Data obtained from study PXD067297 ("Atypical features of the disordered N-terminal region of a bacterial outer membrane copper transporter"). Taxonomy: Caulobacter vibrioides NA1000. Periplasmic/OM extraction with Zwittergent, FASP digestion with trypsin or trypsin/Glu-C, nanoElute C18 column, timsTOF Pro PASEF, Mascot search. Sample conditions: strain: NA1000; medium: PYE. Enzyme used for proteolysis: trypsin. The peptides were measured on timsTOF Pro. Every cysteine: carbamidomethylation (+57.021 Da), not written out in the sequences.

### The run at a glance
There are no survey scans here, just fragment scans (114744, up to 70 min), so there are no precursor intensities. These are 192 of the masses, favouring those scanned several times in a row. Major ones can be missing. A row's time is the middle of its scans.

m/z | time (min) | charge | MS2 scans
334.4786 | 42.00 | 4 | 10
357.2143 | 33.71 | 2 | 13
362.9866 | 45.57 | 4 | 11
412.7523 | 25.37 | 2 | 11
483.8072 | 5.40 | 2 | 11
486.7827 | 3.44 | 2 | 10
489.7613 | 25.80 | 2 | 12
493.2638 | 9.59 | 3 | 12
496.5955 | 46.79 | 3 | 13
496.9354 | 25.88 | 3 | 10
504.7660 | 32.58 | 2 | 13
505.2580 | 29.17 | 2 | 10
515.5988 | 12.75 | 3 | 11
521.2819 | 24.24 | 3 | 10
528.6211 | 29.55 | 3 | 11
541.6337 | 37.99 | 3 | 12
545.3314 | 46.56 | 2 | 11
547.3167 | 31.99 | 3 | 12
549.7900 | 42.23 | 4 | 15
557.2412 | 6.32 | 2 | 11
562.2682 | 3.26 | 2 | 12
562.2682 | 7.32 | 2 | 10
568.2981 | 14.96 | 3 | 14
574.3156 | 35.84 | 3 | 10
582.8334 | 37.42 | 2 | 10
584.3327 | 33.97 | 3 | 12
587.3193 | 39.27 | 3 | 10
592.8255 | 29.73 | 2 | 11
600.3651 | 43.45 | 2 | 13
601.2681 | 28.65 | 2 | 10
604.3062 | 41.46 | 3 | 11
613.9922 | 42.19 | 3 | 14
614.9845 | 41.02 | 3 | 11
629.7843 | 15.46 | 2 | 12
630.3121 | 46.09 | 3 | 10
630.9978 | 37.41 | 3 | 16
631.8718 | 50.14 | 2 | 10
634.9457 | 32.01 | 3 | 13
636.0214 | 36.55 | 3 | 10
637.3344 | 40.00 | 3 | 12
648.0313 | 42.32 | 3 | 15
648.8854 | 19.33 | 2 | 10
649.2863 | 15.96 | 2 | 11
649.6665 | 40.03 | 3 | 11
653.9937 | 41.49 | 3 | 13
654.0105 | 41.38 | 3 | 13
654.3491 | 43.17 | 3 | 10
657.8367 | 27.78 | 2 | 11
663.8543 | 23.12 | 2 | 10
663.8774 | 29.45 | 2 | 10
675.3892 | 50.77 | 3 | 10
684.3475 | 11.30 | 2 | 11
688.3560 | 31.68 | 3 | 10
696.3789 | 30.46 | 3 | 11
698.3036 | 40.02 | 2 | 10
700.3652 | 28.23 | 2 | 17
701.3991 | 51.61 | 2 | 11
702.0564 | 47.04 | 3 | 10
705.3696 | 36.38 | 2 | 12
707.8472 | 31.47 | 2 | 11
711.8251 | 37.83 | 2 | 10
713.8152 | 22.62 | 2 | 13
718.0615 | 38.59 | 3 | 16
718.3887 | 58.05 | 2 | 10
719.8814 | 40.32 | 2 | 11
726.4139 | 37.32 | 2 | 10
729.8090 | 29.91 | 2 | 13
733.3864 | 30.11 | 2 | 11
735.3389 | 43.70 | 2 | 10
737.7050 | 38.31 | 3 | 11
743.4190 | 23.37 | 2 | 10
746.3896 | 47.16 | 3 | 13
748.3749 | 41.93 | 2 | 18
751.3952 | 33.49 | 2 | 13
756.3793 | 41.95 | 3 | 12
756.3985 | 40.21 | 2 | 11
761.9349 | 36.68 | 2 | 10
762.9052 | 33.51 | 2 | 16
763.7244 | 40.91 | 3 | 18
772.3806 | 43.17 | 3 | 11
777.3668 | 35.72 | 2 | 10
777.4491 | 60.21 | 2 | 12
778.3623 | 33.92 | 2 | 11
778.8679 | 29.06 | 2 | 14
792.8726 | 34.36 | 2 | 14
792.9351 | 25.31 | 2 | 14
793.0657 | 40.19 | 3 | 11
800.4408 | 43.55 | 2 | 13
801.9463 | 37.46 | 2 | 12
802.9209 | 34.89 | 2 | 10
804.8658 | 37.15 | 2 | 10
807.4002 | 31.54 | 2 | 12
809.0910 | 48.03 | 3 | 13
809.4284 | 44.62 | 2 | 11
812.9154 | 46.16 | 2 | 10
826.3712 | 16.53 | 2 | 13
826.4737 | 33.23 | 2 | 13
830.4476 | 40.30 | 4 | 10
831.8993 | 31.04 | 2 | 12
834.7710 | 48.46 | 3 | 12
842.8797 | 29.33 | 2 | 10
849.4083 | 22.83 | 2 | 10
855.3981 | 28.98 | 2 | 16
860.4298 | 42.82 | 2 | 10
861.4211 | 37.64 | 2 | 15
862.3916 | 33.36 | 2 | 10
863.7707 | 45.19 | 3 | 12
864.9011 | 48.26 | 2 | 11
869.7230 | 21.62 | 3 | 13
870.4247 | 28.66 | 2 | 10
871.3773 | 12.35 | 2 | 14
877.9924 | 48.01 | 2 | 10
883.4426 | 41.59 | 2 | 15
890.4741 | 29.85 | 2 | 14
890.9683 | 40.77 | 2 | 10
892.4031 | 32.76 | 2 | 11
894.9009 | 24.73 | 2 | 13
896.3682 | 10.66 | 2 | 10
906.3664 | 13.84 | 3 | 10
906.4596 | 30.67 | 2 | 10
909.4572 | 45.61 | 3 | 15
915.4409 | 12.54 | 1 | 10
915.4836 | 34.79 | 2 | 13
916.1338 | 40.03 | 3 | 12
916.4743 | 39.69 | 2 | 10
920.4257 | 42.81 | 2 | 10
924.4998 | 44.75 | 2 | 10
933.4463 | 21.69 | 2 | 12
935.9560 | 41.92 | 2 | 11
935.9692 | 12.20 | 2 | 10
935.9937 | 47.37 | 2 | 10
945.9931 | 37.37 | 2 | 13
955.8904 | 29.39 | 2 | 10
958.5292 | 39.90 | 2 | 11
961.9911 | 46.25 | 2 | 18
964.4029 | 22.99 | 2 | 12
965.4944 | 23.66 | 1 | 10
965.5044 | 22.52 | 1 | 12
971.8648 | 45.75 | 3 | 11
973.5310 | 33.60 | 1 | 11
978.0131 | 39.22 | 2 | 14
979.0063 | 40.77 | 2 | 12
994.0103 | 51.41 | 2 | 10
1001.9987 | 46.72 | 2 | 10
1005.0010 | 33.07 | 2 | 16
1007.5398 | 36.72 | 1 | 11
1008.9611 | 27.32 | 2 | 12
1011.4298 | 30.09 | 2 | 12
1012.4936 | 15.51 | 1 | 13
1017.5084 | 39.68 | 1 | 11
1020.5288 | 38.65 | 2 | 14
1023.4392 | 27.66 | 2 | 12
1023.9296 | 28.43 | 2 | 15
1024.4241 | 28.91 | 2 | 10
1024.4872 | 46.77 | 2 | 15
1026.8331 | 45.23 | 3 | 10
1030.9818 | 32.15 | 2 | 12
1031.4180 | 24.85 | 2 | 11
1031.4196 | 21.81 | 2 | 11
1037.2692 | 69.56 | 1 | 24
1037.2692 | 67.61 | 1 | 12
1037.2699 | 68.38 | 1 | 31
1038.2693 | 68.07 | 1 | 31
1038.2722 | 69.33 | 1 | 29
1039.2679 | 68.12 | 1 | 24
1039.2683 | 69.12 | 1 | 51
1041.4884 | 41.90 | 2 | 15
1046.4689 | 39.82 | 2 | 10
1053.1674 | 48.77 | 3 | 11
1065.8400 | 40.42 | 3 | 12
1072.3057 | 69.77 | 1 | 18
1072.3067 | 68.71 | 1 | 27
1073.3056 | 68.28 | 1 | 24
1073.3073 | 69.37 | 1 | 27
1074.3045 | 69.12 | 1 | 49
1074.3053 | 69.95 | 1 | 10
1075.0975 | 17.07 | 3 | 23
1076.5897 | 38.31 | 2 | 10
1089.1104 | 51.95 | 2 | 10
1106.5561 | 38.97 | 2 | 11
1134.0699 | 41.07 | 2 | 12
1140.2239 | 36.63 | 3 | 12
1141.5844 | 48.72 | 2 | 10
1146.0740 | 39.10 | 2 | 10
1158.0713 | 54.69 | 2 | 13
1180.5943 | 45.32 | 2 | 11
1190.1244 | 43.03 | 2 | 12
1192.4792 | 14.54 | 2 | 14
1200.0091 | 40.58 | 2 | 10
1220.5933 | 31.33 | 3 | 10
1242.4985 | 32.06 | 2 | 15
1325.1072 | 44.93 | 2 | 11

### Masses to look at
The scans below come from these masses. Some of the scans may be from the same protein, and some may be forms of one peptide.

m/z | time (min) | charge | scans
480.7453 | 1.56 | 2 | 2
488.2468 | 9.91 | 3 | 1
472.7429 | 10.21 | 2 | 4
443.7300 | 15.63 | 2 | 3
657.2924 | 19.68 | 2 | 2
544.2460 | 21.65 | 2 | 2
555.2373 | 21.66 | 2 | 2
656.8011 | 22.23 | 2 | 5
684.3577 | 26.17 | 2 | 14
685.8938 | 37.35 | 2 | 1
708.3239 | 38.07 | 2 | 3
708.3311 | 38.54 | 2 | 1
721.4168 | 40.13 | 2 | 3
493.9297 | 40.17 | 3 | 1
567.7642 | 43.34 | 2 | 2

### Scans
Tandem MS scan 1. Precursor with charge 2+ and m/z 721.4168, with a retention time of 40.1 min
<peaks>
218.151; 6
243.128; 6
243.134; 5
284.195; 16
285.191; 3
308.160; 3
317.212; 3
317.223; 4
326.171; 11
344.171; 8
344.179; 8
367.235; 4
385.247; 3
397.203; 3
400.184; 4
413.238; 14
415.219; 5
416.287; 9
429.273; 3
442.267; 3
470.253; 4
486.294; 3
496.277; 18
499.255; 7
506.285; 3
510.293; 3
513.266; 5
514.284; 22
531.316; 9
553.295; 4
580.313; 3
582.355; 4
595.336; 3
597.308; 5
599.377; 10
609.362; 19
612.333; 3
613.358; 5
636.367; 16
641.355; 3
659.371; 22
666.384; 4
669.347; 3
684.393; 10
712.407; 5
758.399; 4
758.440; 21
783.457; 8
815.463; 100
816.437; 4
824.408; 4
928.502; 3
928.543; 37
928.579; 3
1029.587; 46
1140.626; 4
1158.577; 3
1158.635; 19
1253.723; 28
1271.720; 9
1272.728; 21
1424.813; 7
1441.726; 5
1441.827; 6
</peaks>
Best candidate: AVLETLGVQDVVAK - 99%
Protein: Small ribosomal subunit protein uS5 (rpsE, B8H4F1)
Peak annotations:
  218.151 y2
  243.134 internal LE
  284.195 b3
  317.223 y3
  326.171 internal LET-H2O
  344.179 internal LET
  385.247 a4
  400.184 internal GVQD
  413.238 b4
  416.287 y4
  486.294 a5
  496.277 b5-H2O
  514.284 b5
  531.316 y5
  609.362 b6-H2O
  636.367 y12 2+
  641.355 y6-H2O
  659.371 y6
  666.384 b7-H2O
  684.393 b7
  712.407 parent-H2O 2+
  758.440 y7
  783.457 b8
  815.463 y8
  928.543 y9
  1029.587 y10
  1140.626 y11-H2O
  1158.635 y11
  1253.723 y12-H2O
  1271.720 y12
  1441.827 parent

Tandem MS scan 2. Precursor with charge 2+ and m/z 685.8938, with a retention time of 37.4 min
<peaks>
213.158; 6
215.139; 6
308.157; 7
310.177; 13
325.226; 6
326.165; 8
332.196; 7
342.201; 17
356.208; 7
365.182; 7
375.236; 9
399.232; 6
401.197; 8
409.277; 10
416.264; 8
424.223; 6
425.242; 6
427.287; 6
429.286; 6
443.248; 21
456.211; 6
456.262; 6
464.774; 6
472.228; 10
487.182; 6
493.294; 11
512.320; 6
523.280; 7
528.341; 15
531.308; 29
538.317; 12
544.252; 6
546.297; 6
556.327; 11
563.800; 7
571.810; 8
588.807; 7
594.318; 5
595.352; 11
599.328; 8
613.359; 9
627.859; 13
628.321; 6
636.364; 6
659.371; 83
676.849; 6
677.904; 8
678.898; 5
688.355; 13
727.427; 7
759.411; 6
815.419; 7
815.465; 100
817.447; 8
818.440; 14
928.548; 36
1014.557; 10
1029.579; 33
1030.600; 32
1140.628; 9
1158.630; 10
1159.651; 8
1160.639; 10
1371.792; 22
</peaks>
Compared with scan 1, the neutral mass is about 71.05 Da lighter. Shared peaks include that scan's y5, y6, y8, y9, y10, y11 and y12 2+. Moved by the same mass: that scan's b4 to 342.201 (b3 here), b5 to 443.248 (b4 here), b7 to 613.359 (b6 here).
Best candidate: VLETLGVQDVVAK - 99%
Protein: Small ribosomal subunit protein uS5 (rpsE, B8H4F1)
Peak annotations:
  213.158 b2
  215.139 internal TL
  342.201 b3
  399.232 y8-H2O 2+
  425.242 b4-H2O
  443.248 b4
  456.262 y9-NH3 2+
  464.774 y9 2+
  531.308 y5
  538.317 b5-H2O
  556.327 b5
  595.352 b6-H2O
  613.359 b6
  627.859 y12-NH3 2+
  636.364 y12 2+
  659.371 y6
  815.465 y8
  928.548 y9
  1029.579 y10
  1140.628 y11-H2O
  1158.630 y11

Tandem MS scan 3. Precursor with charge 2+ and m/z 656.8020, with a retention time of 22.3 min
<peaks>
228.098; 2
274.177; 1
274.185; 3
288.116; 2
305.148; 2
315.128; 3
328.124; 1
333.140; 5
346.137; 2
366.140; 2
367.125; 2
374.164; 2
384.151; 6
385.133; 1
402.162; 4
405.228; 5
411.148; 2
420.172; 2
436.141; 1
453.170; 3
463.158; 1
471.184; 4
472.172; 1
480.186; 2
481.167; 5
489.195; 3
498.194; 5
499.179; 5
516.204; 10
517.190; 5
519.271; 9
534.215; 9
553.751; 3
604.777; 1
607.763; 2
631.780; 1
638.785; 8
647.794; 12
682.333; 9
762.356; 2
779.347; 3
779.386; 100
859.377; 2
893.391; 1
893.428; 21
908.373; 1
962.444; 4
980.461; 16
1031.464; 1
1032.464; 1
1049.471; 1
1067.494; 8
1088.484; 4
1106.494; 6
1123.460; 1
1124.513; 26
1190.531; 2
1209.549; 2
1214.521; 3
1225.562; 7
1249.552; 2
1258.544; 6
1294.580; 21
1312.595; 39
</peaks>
Best candidate: STGSSNPYNMVR - 99%
Protein: Small ribosomal subunit protein uS5 (rpsE, B8H4F1)
Peak annotations:
  228.098 b3-H2O
  274.185 y2
  305.148 a4
  315.128 b4-H2O
  333.140 b4
  346.137 internal GSSN
  402.162 b5-H2O
  405.228 y3
  420.172 b5
  516.204 b6-H2O
  517.190 b6-NH3
  519.271 y4
  534.215 b6
  553.751 y10-H2O 2+
  604.777 y11-NH3 2+
  647.794 parent-H2O 2+
  682.333 y5
  762.356 y6-NH3
  779.386 y6
  893.428 y7
  908.373 b9
  962.444 y8-H2O
  980.461 y8
  1067.494 y9
  1106.494 y10-H2O
  1124.513 y10
  1225.562 y11
  1312.595 parent

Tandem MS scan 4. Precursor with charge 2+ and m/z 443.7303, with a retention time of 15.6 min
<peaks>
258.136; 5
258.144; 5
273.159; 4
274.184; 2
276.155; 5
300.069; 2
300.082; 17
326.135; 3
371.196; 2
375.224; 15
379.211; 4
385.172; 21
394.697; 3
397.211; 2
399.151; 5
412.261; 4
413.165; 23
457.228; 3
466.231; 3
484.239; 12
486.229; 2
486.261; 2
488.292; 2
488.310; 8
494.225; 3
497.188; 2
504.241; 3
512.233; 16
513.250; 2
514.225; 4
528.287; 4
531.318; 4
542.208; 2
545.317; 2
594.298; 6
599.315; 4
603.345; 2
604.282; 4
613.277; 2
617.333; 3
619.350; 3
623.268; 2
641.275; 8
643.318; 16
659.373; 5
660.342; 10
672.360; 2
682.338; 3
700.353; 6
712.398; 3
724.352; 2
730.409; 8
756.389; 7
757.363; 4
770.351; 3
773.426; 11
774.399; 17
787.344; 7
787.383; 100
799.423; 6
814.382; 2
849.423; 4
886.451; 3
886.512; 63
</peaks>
Best candidate: VDS(-h2o)DIVEK - 45%; or VD(-h2o)SDIVEK - 35%; or VDSD(-h2o)IVEK - 10%
The fragments leave the site open.
Protein: Small ribosomal subunit protein uS5 (rpsE, B8H4F1)
Peak annotations, taking the likeliest candidate:
  258.144 y2-H2O
  276.155 y2
  300.082 internal DS(-h2o)D
  375.224 y3
  397.211 internal S(-h2o)DIV
  399.151 b4
  413.165 internal DS(-h2o)DI
  457.228 internal DIVE
  484.239 a5
  488.310 y4
  494.225 b5-H2O
  512.233 b5
  603.345 y5
  672.360 y6
  770.351 y7-NH3
  787.383 y7
  886.451 parent

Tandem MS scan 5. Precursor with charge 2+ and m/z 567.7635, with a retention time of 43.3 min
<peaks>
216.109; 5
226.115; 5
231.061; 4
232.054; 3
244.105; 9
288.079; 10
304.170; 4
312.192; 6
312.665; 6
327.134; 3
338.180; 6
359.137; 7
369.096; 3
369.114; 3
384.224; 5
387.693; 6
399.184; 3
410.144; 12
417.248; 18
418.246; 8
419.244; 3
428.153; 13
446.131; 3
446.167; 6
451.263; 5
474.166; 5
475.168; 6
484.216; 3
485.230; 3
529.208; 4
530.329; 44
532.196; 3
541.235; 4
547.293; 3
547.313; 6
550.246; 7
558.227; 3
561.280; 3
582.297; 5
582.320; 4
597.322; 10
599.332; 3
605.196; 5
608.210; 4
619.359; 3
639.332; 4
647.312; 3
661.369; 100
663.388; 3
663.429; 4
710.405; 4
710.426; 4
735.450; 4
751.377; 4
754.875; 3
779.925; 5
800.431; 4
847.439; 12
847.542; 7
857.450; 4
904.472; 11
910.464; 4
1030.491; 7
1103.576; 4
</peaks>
Best candidate: DDGWMILER - 99%
Protein: Bleomycin resistance protein (CCNA_02873, A0A0H3CA71)
Peak annotations:
  231.061 b2
  288.079 b3
  359.137 internal DGW
  417.248 y3
  446.167 a4
  474.166 b4
  530.329 y4
  605.196 b5
  661.369 y5
  847.439 y6
  904.472 y7

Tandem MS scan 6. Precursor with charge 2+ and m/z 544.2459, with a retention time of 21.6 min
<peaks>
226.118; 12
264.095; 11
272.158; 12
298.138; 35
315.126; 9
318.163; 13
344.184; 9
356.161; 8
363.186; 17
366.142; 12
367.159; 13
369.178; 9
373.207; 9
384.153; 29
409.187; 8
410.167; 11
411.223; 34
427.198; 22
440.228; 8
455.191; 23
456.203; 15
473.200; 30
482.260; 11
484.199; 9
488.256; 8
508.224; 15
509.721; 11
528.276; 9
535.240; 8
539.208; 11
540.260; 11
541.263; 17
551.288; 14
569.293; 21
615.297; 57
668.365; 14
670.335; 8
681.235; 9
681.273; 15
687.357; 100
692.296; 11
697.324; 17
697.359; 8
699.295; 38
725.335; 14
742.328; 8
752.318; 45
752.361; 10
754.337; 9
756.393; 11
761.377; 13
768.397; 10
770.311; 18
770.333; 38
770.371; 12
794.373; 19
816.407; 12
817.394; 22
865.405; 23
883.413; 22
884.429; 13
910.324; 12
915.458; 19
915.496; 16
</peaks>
Best candidate: ADGASAPEAIEG - 90%
Protein: Small ribosomal subunit protein uS5 (rpsE, B8H4F1)
Peak annotations:
  298.138 internal APE
  315.126 b4
  318.163 y3
  369.178 internal APEA
  384.153 b5-H2O
  411.223 internal PEAI
  455.191 b6-H2O
  473.200 b6
  535.240 parent-H2O 2+
  615.297 y6
  681.273 b8-H2O
  699.295 b8
  752.318 b9-H2O
  770.333 b9
  865.405 b10-H2O
  883.413 b10

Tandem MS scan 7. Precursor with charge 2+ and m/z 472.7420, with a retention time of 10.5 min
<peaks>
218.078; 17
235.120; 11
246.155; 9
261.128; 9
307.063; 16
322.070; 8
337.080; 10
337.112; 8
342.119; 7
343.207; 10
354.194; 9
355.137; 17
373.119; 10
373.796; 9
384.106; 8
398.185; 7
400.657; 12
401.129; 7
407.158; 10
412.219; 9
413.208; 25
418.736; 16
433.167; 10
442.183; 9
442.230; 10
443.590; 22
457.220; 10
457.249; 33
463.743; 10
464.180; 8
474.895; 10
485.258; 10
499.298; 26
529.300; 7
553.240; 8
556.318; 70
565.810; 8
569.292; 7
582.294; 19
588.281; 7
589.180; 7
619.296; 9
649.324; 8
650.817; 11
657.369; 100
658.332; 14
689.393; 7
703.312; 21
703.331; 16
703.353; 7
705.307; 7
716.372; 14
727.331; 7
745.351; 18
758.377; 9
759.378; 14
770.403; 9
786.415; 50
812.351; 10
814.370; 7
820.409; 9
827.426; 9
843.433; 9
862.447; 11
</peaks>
Best candidate: ASEQEKPR - 45%
Protein: Uncharacterized protein (CC_3023, Q9A420), if the peptide is right
Peak annotations:
  463.743 parent-H2O 2+
  529.300 y4
  657.369 y5
  786.415 y6

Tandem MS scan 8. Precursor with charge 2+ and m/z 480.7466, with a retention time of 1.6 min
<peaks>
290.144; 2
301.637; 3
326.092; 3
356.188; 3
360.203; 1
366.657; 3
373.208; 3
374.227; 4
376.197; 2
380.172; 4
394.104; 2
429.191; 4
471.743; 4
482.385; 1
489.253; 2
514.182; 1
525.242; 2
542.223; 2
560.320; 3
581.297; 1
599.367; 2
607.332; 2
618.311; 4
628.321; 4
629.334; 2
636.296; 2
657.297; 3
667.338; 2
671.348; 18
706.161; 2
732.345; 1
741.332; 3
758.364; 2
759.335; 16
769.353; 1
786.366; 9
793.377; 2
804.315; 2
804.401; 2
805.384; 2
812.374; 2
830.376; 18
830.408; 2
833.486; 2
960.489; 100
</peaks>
Best candidate: no confident match

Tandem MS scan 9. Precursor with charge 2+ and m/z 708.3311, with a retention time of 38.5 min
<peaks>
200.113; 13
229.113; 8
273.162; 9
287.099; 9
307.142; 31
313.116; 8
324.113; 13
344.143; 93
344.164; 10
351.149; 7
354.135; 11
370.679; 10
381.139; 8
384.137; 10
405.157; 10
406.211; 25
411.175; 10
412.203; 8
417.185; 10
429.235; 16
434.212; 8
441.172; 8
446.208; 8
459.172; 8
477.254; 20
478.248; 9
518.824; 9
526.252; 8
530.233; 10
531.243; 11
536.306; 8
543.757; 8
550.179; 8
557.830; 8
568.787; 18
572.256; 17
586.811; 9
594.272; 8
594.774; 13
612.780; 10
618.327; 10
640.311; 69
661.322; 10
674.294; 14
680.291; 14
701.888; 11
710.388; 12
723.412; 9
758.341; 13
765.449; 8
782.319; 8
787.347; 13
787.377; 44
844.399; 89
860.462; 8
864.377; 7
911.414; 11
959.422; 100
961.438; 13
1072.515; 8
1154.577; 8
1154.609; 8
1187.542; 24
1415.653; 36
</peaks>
Best candidate: LDDLDGFYAVCK - 99%
Protein: Bleomycin resistance protein (CCNA_02873, A0A0H3CA71)
Peak annotations:
  307.142 y2
  344.143 b3
  406.211 y3
  459.172 internal DDLD
  477.254 y4
  572.256 b5
  594.272 y10 2+
  640.311 y5
  758.341 b7-H2O
  787.377 y6
  844.399 y7
  959.422 y8
  1072.515 y9
  1187.542 y10
  1415.653 parent

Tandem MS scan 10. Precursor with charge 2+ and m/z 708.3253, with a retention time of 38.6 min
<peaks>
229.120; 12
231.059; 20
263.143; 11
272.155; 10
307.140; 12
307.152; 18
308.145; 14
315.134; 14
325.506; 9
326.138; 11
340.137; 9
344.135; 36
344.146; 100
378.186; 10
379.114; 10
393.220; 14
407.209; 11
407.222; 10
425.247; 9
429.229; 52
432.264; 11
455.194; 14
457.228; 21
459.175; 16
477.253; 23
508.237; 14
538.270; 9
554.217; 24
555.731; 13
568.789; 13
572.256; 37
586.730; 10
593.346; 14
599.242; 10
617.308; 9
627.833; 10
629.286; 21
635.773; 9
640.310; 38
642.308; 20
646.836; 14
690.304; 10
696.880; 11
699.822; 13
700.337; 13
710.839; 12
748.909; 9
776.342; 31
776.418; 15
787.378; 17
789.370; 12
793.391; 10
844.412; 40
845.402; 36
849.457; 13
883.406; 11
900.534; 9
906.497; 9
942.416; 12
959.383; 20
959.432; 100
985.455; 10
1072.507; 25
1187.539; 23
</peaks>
The same precursor as scan 9 and at about the same time. Shared peaks include that scan's y2, y4, y5, y6, y7, y8, y9 and y10.
Best candidate: LDDLDGFYAVCK - 99%
Protein: Bleomycin resistance protein (CCNA_02873, A0A0H3CA71)
Peak annotations:
  229.120 b2
  307.140 y2
  326.138 b3-H2O
  344.146 b3
  457.228 b4
  459.175 internal DDLD
  477.253 y4
  572.256 b5
  629.286 b6
  640.310 y5
  699.822 parent-NH3 2+
  776.342 b7
  787.378 y6
  844.412 y7
  942.416 y8-NH3
  959.432 y8
  1072.507 y9
  1187.539 y10

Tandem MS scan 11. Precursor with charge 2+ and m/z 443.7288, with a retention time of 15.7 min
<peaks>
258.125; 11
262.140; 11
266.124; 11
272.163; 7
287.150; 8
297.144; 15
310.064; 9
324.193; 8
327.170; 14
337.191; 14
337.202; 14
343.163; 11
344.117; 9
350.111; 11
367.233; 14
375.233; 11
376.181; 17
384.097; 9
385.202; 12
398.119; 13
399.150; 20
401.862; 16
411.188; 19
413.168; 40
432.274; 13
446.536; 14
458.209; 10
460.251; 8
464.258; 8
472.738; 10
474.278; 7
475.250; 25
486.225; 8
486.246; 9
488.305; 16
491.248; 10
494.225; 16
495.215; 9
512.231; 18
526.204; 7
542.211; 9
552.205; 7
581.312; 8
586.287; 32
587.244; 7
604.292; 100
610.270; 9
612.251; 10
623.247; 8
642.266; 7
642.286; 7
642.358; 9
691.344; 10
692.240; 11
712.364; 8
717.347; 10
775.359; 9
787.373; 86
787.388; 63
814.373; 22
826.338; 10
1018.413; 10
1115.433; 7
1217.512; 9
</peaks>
Best candidate: no confident match

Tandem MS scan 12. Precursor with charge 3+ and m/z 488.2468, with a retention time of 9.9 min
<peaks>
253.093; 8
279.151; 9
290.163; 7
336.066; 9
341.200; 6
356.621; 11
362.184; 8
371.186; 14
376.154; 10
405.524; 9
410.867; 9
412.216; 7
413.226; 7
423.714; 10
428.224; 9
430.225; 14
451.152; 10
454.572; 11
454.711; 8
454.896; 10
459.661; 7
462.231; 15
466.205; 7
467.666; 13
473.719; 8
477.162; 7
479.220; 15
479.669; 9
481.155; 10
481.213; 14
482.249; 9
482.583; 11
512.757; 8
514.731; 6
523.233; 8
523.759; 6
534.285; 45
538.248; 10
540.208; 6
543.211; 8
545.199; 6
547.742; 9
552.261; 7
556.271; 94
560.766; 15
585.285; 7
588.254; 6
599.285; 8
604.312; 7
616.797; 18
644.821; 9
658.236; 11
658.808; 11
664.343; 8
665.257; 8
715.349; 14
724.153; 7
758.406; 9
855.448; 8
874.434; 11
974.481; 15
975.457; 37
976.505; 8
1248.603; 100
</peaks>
Best candidate: TLHHDGAGRWGAGK - 90%
Protein: Small ribosomal subunit protein uS5 (rpsE, B8H4F1)
Peak annotations:
  371.186 y11 3+
  430.225 y9 2+
  482.249 parent-H2O 3+
  482.583 parent-H2O 3+ isotope
  556.271 y11 2+
  658.808 b13 2+
  974.481 y10
  1248.603 y12

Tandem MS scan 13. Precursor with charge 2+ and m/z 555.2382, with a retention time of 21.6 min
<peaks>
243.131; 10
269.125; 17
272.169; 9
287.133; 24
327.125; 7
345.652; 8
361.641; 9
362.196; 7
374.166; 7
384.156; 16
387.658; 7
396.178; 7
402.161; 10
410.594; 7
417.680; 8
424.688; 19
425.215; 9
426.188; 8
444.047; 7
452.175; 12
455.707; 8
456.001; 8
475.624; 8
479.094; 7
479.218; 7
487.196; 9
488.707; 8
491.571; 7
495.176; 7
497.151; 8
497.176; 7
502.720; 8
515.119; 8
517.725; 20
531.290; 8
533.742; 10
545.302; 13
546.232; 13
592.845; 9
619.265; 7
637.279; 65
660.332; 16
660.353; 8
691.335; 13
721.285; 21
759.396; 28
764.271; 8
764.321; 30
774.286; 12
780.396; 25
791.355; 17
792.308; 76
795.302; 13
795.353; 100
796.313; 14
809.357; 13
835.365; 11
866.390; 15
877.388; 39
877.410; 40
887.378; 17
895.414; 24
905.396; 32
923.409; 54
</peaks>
Relative to scan 6, this peptide measures about 21.98 Da heavier. Shifted by that mass: that scan's b8 to 721.285, b9 to 792.308, b10 to 905.396, y6 to 637.279.
Best candidate: ADGASAPEAIEG plus a sodium ion in place of a proton (+21.982 Da), site not determined - 90%
Protein: Small ribosomal subunit protein uS5 (rpsE, B8H4F1)
Peak annotations:
  287.133 internal GASA
  374.166 a5
  384.156 b5-H2O
  402.161 b5
  546.232 parent-H2O 2+
  619.265 y6-H2O
  637.279 y6
  721.285 b8
  764.321 a9
  792.308 b9
  795.353 y8
  866.390 y9
  887.378 b10-H2O
  905.396 b10
  923.409 y10

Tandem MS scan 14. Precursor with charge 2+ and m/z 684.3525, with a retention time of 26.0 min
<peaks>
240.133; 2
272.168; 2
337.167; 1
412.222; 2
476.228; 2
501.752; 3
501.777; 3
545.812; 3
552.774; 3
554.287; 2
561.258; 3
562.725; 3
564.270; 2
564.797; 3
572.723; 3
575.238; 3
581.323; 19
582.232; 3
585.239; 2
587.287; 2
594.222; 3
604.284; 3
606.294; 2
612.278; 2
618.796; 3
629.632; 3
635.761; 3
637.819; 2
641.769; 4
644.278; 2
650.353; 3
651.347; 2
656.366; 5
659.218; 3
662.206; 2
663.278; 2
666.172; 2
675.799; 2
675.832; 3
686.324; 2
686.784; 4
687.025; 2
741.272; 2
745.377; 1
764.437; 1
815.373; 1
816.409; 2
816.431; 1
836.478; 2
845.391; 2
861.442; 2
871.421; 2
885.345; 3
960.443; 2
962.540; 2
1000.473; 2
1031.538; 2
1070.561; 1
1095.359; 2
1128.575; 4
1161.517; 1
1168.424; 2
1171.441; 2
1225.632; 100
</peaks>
Best candidate: AAPPGTGVIAGGPM(ox)R - 90%
Protein: Small ribosomal subunit protein uS5 (rpsE, B8H4F1)
Peak annotations:
  240.133 b3
  476.228 y4
  564.797 y12 2+
  604.284 y6
  651.347 b8
  764.437 b9
  816.431 y8
  1031.538 y11
  1128.575 y12
  1225.632 y13

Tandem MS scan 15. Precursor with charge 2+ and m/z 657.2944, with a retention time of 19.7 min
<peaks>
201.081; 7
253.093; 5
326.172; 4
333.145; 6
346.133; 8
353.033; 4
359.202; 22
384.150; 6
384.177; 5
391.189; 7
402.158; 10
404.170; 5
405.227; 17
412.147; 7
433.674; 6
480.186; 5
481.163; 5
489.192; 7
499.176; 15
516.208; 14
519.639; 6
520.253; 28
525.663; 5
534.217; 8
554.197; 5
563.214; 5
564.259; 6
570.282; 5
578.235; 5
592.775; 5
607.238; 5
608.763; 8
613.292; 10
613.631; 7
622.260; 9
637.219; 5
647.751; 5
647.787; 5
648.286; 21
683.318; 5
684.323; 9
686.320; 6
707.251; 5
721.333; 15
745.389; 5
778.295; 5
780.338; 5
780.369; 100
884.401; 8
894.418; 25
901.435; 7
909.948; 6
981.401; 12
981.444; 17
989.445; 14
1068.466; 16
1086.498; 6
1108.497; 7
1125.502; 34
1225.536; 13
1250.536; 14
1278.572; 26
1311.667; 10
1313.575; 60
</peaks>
Compared with scan 3, the neutral mass is about 0.98 Da heavier. The peaks in common include that scan's b4, b6 and y3. Moved by the same mass: that scan's y4 to 520.253, y5 to 683.318, y6 to 780.369, y7 to 894.418, y8 to 981.444.
Best candidate: STGSSNPYN(deam)MVR - 99%
Protein: Small ribosomal subunit protein uS5 (rpsE, B8H4F1)
Peak annotations:
  333.145 b4
  346.133 internal GSSN
  402.158 b5-H2O
  405.227 y3
  516.208 b6-H2O
  520.253 y4
  534.217 b6
  648.286 parent-H2O 2+
  683.318 y5
  780.369 y6
  894.418 y7
  981.444 y8
  1068.466 y9
  1125.502 y10
  1313.575 parent

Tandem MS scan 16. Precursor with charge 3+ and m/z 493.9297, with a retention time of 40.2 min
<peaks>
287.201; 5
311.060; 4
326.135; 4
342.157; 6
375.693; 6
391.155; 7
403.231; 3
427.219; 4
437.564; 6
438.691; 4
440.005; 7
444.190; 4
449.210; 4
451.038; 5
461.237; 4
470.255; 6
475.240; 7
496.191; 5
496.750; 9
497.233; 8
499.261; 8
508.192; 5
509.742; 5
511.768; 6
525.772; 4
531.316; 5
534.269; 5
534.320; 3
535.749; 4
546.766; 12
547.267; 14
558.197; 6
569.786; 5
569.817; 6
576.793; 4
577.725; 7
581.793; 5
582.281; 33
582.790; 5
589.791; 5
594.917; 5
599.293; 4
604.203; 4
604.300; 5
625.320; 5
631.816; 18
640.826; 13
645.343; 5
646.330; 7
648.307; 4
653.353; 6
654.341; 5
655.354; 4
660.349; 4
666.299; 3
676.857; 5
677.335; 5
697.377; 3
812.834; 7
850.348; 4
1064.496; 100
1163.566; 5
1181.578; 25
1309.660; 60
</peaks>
Best candidate: VTNGRFKGGWTTR - 35%
Peak annotations:
  631.816 y11-NH3 2+
  677.335 y6

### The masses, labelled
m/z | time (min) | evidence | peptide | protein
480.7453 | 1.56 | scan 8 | unassigned | -
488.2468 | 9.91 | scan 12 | TLHHDGAGRWGAGK | rpsE
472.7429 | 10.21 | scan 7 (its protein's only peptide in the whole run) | ASEQEKPR (only a guess) | Uncharacterized protein (Q9A420), if the peptide is right (rests on one peptide)
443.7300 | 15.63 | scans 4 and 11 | VDS(-h2o)DIVEK (site uncertain) | rpsE
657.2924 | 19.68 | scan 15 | STGSSNPYN(deam)MVR | rpsE
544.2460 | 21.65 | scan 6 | ADGASAPEAIEG | rpsE
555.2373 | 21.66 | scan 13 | ADGASAPEAIEG plus a sodium ion in place of a proton (+21.982 Da), site not determined | rpsE
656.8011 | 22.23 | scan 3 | STGSSNPYNMVR | rpsE
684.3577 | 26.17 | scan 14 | AAPPGTGVIAGGPM(ox)R | rpsE
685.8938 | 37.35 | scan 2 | VLETLGVQDVVAK | rpsE
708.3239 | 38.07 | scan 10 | LDDLDGFYAVCK | Bleomycin resistance protein (A0A0H3CA71)
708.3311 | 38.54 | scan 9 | LDDLDGFYAVCK | Bleomycin resistance protein (A0A0H3CA71)
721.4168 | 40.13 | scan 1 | AVLETLGVQDVVAK | rpsE
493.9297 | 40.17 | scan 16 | VTNGRFKGGWTTR (only a guess) | -
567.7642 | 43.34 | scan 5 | DDGWMILER | Bleomycin resistance protein (A0A0H3CA71)

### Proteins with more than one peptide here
- Scans 1, 2, 3, 4, 6, 12, 13, 14 and 15: 7 peptides of Small ribosomal subunit protein uS5 (rpsE, B8H4F1). These scans cover residues 27-34, 101-114, 119-159 and 190-201 of its 201 residues.
- Scans 5, 9 and 10: 2 peptides of Bleomycin resistance protein (CCNA_02873, A0A0H3CA71). These scans cover residues 32-40 and 66-77 of its 120 residues.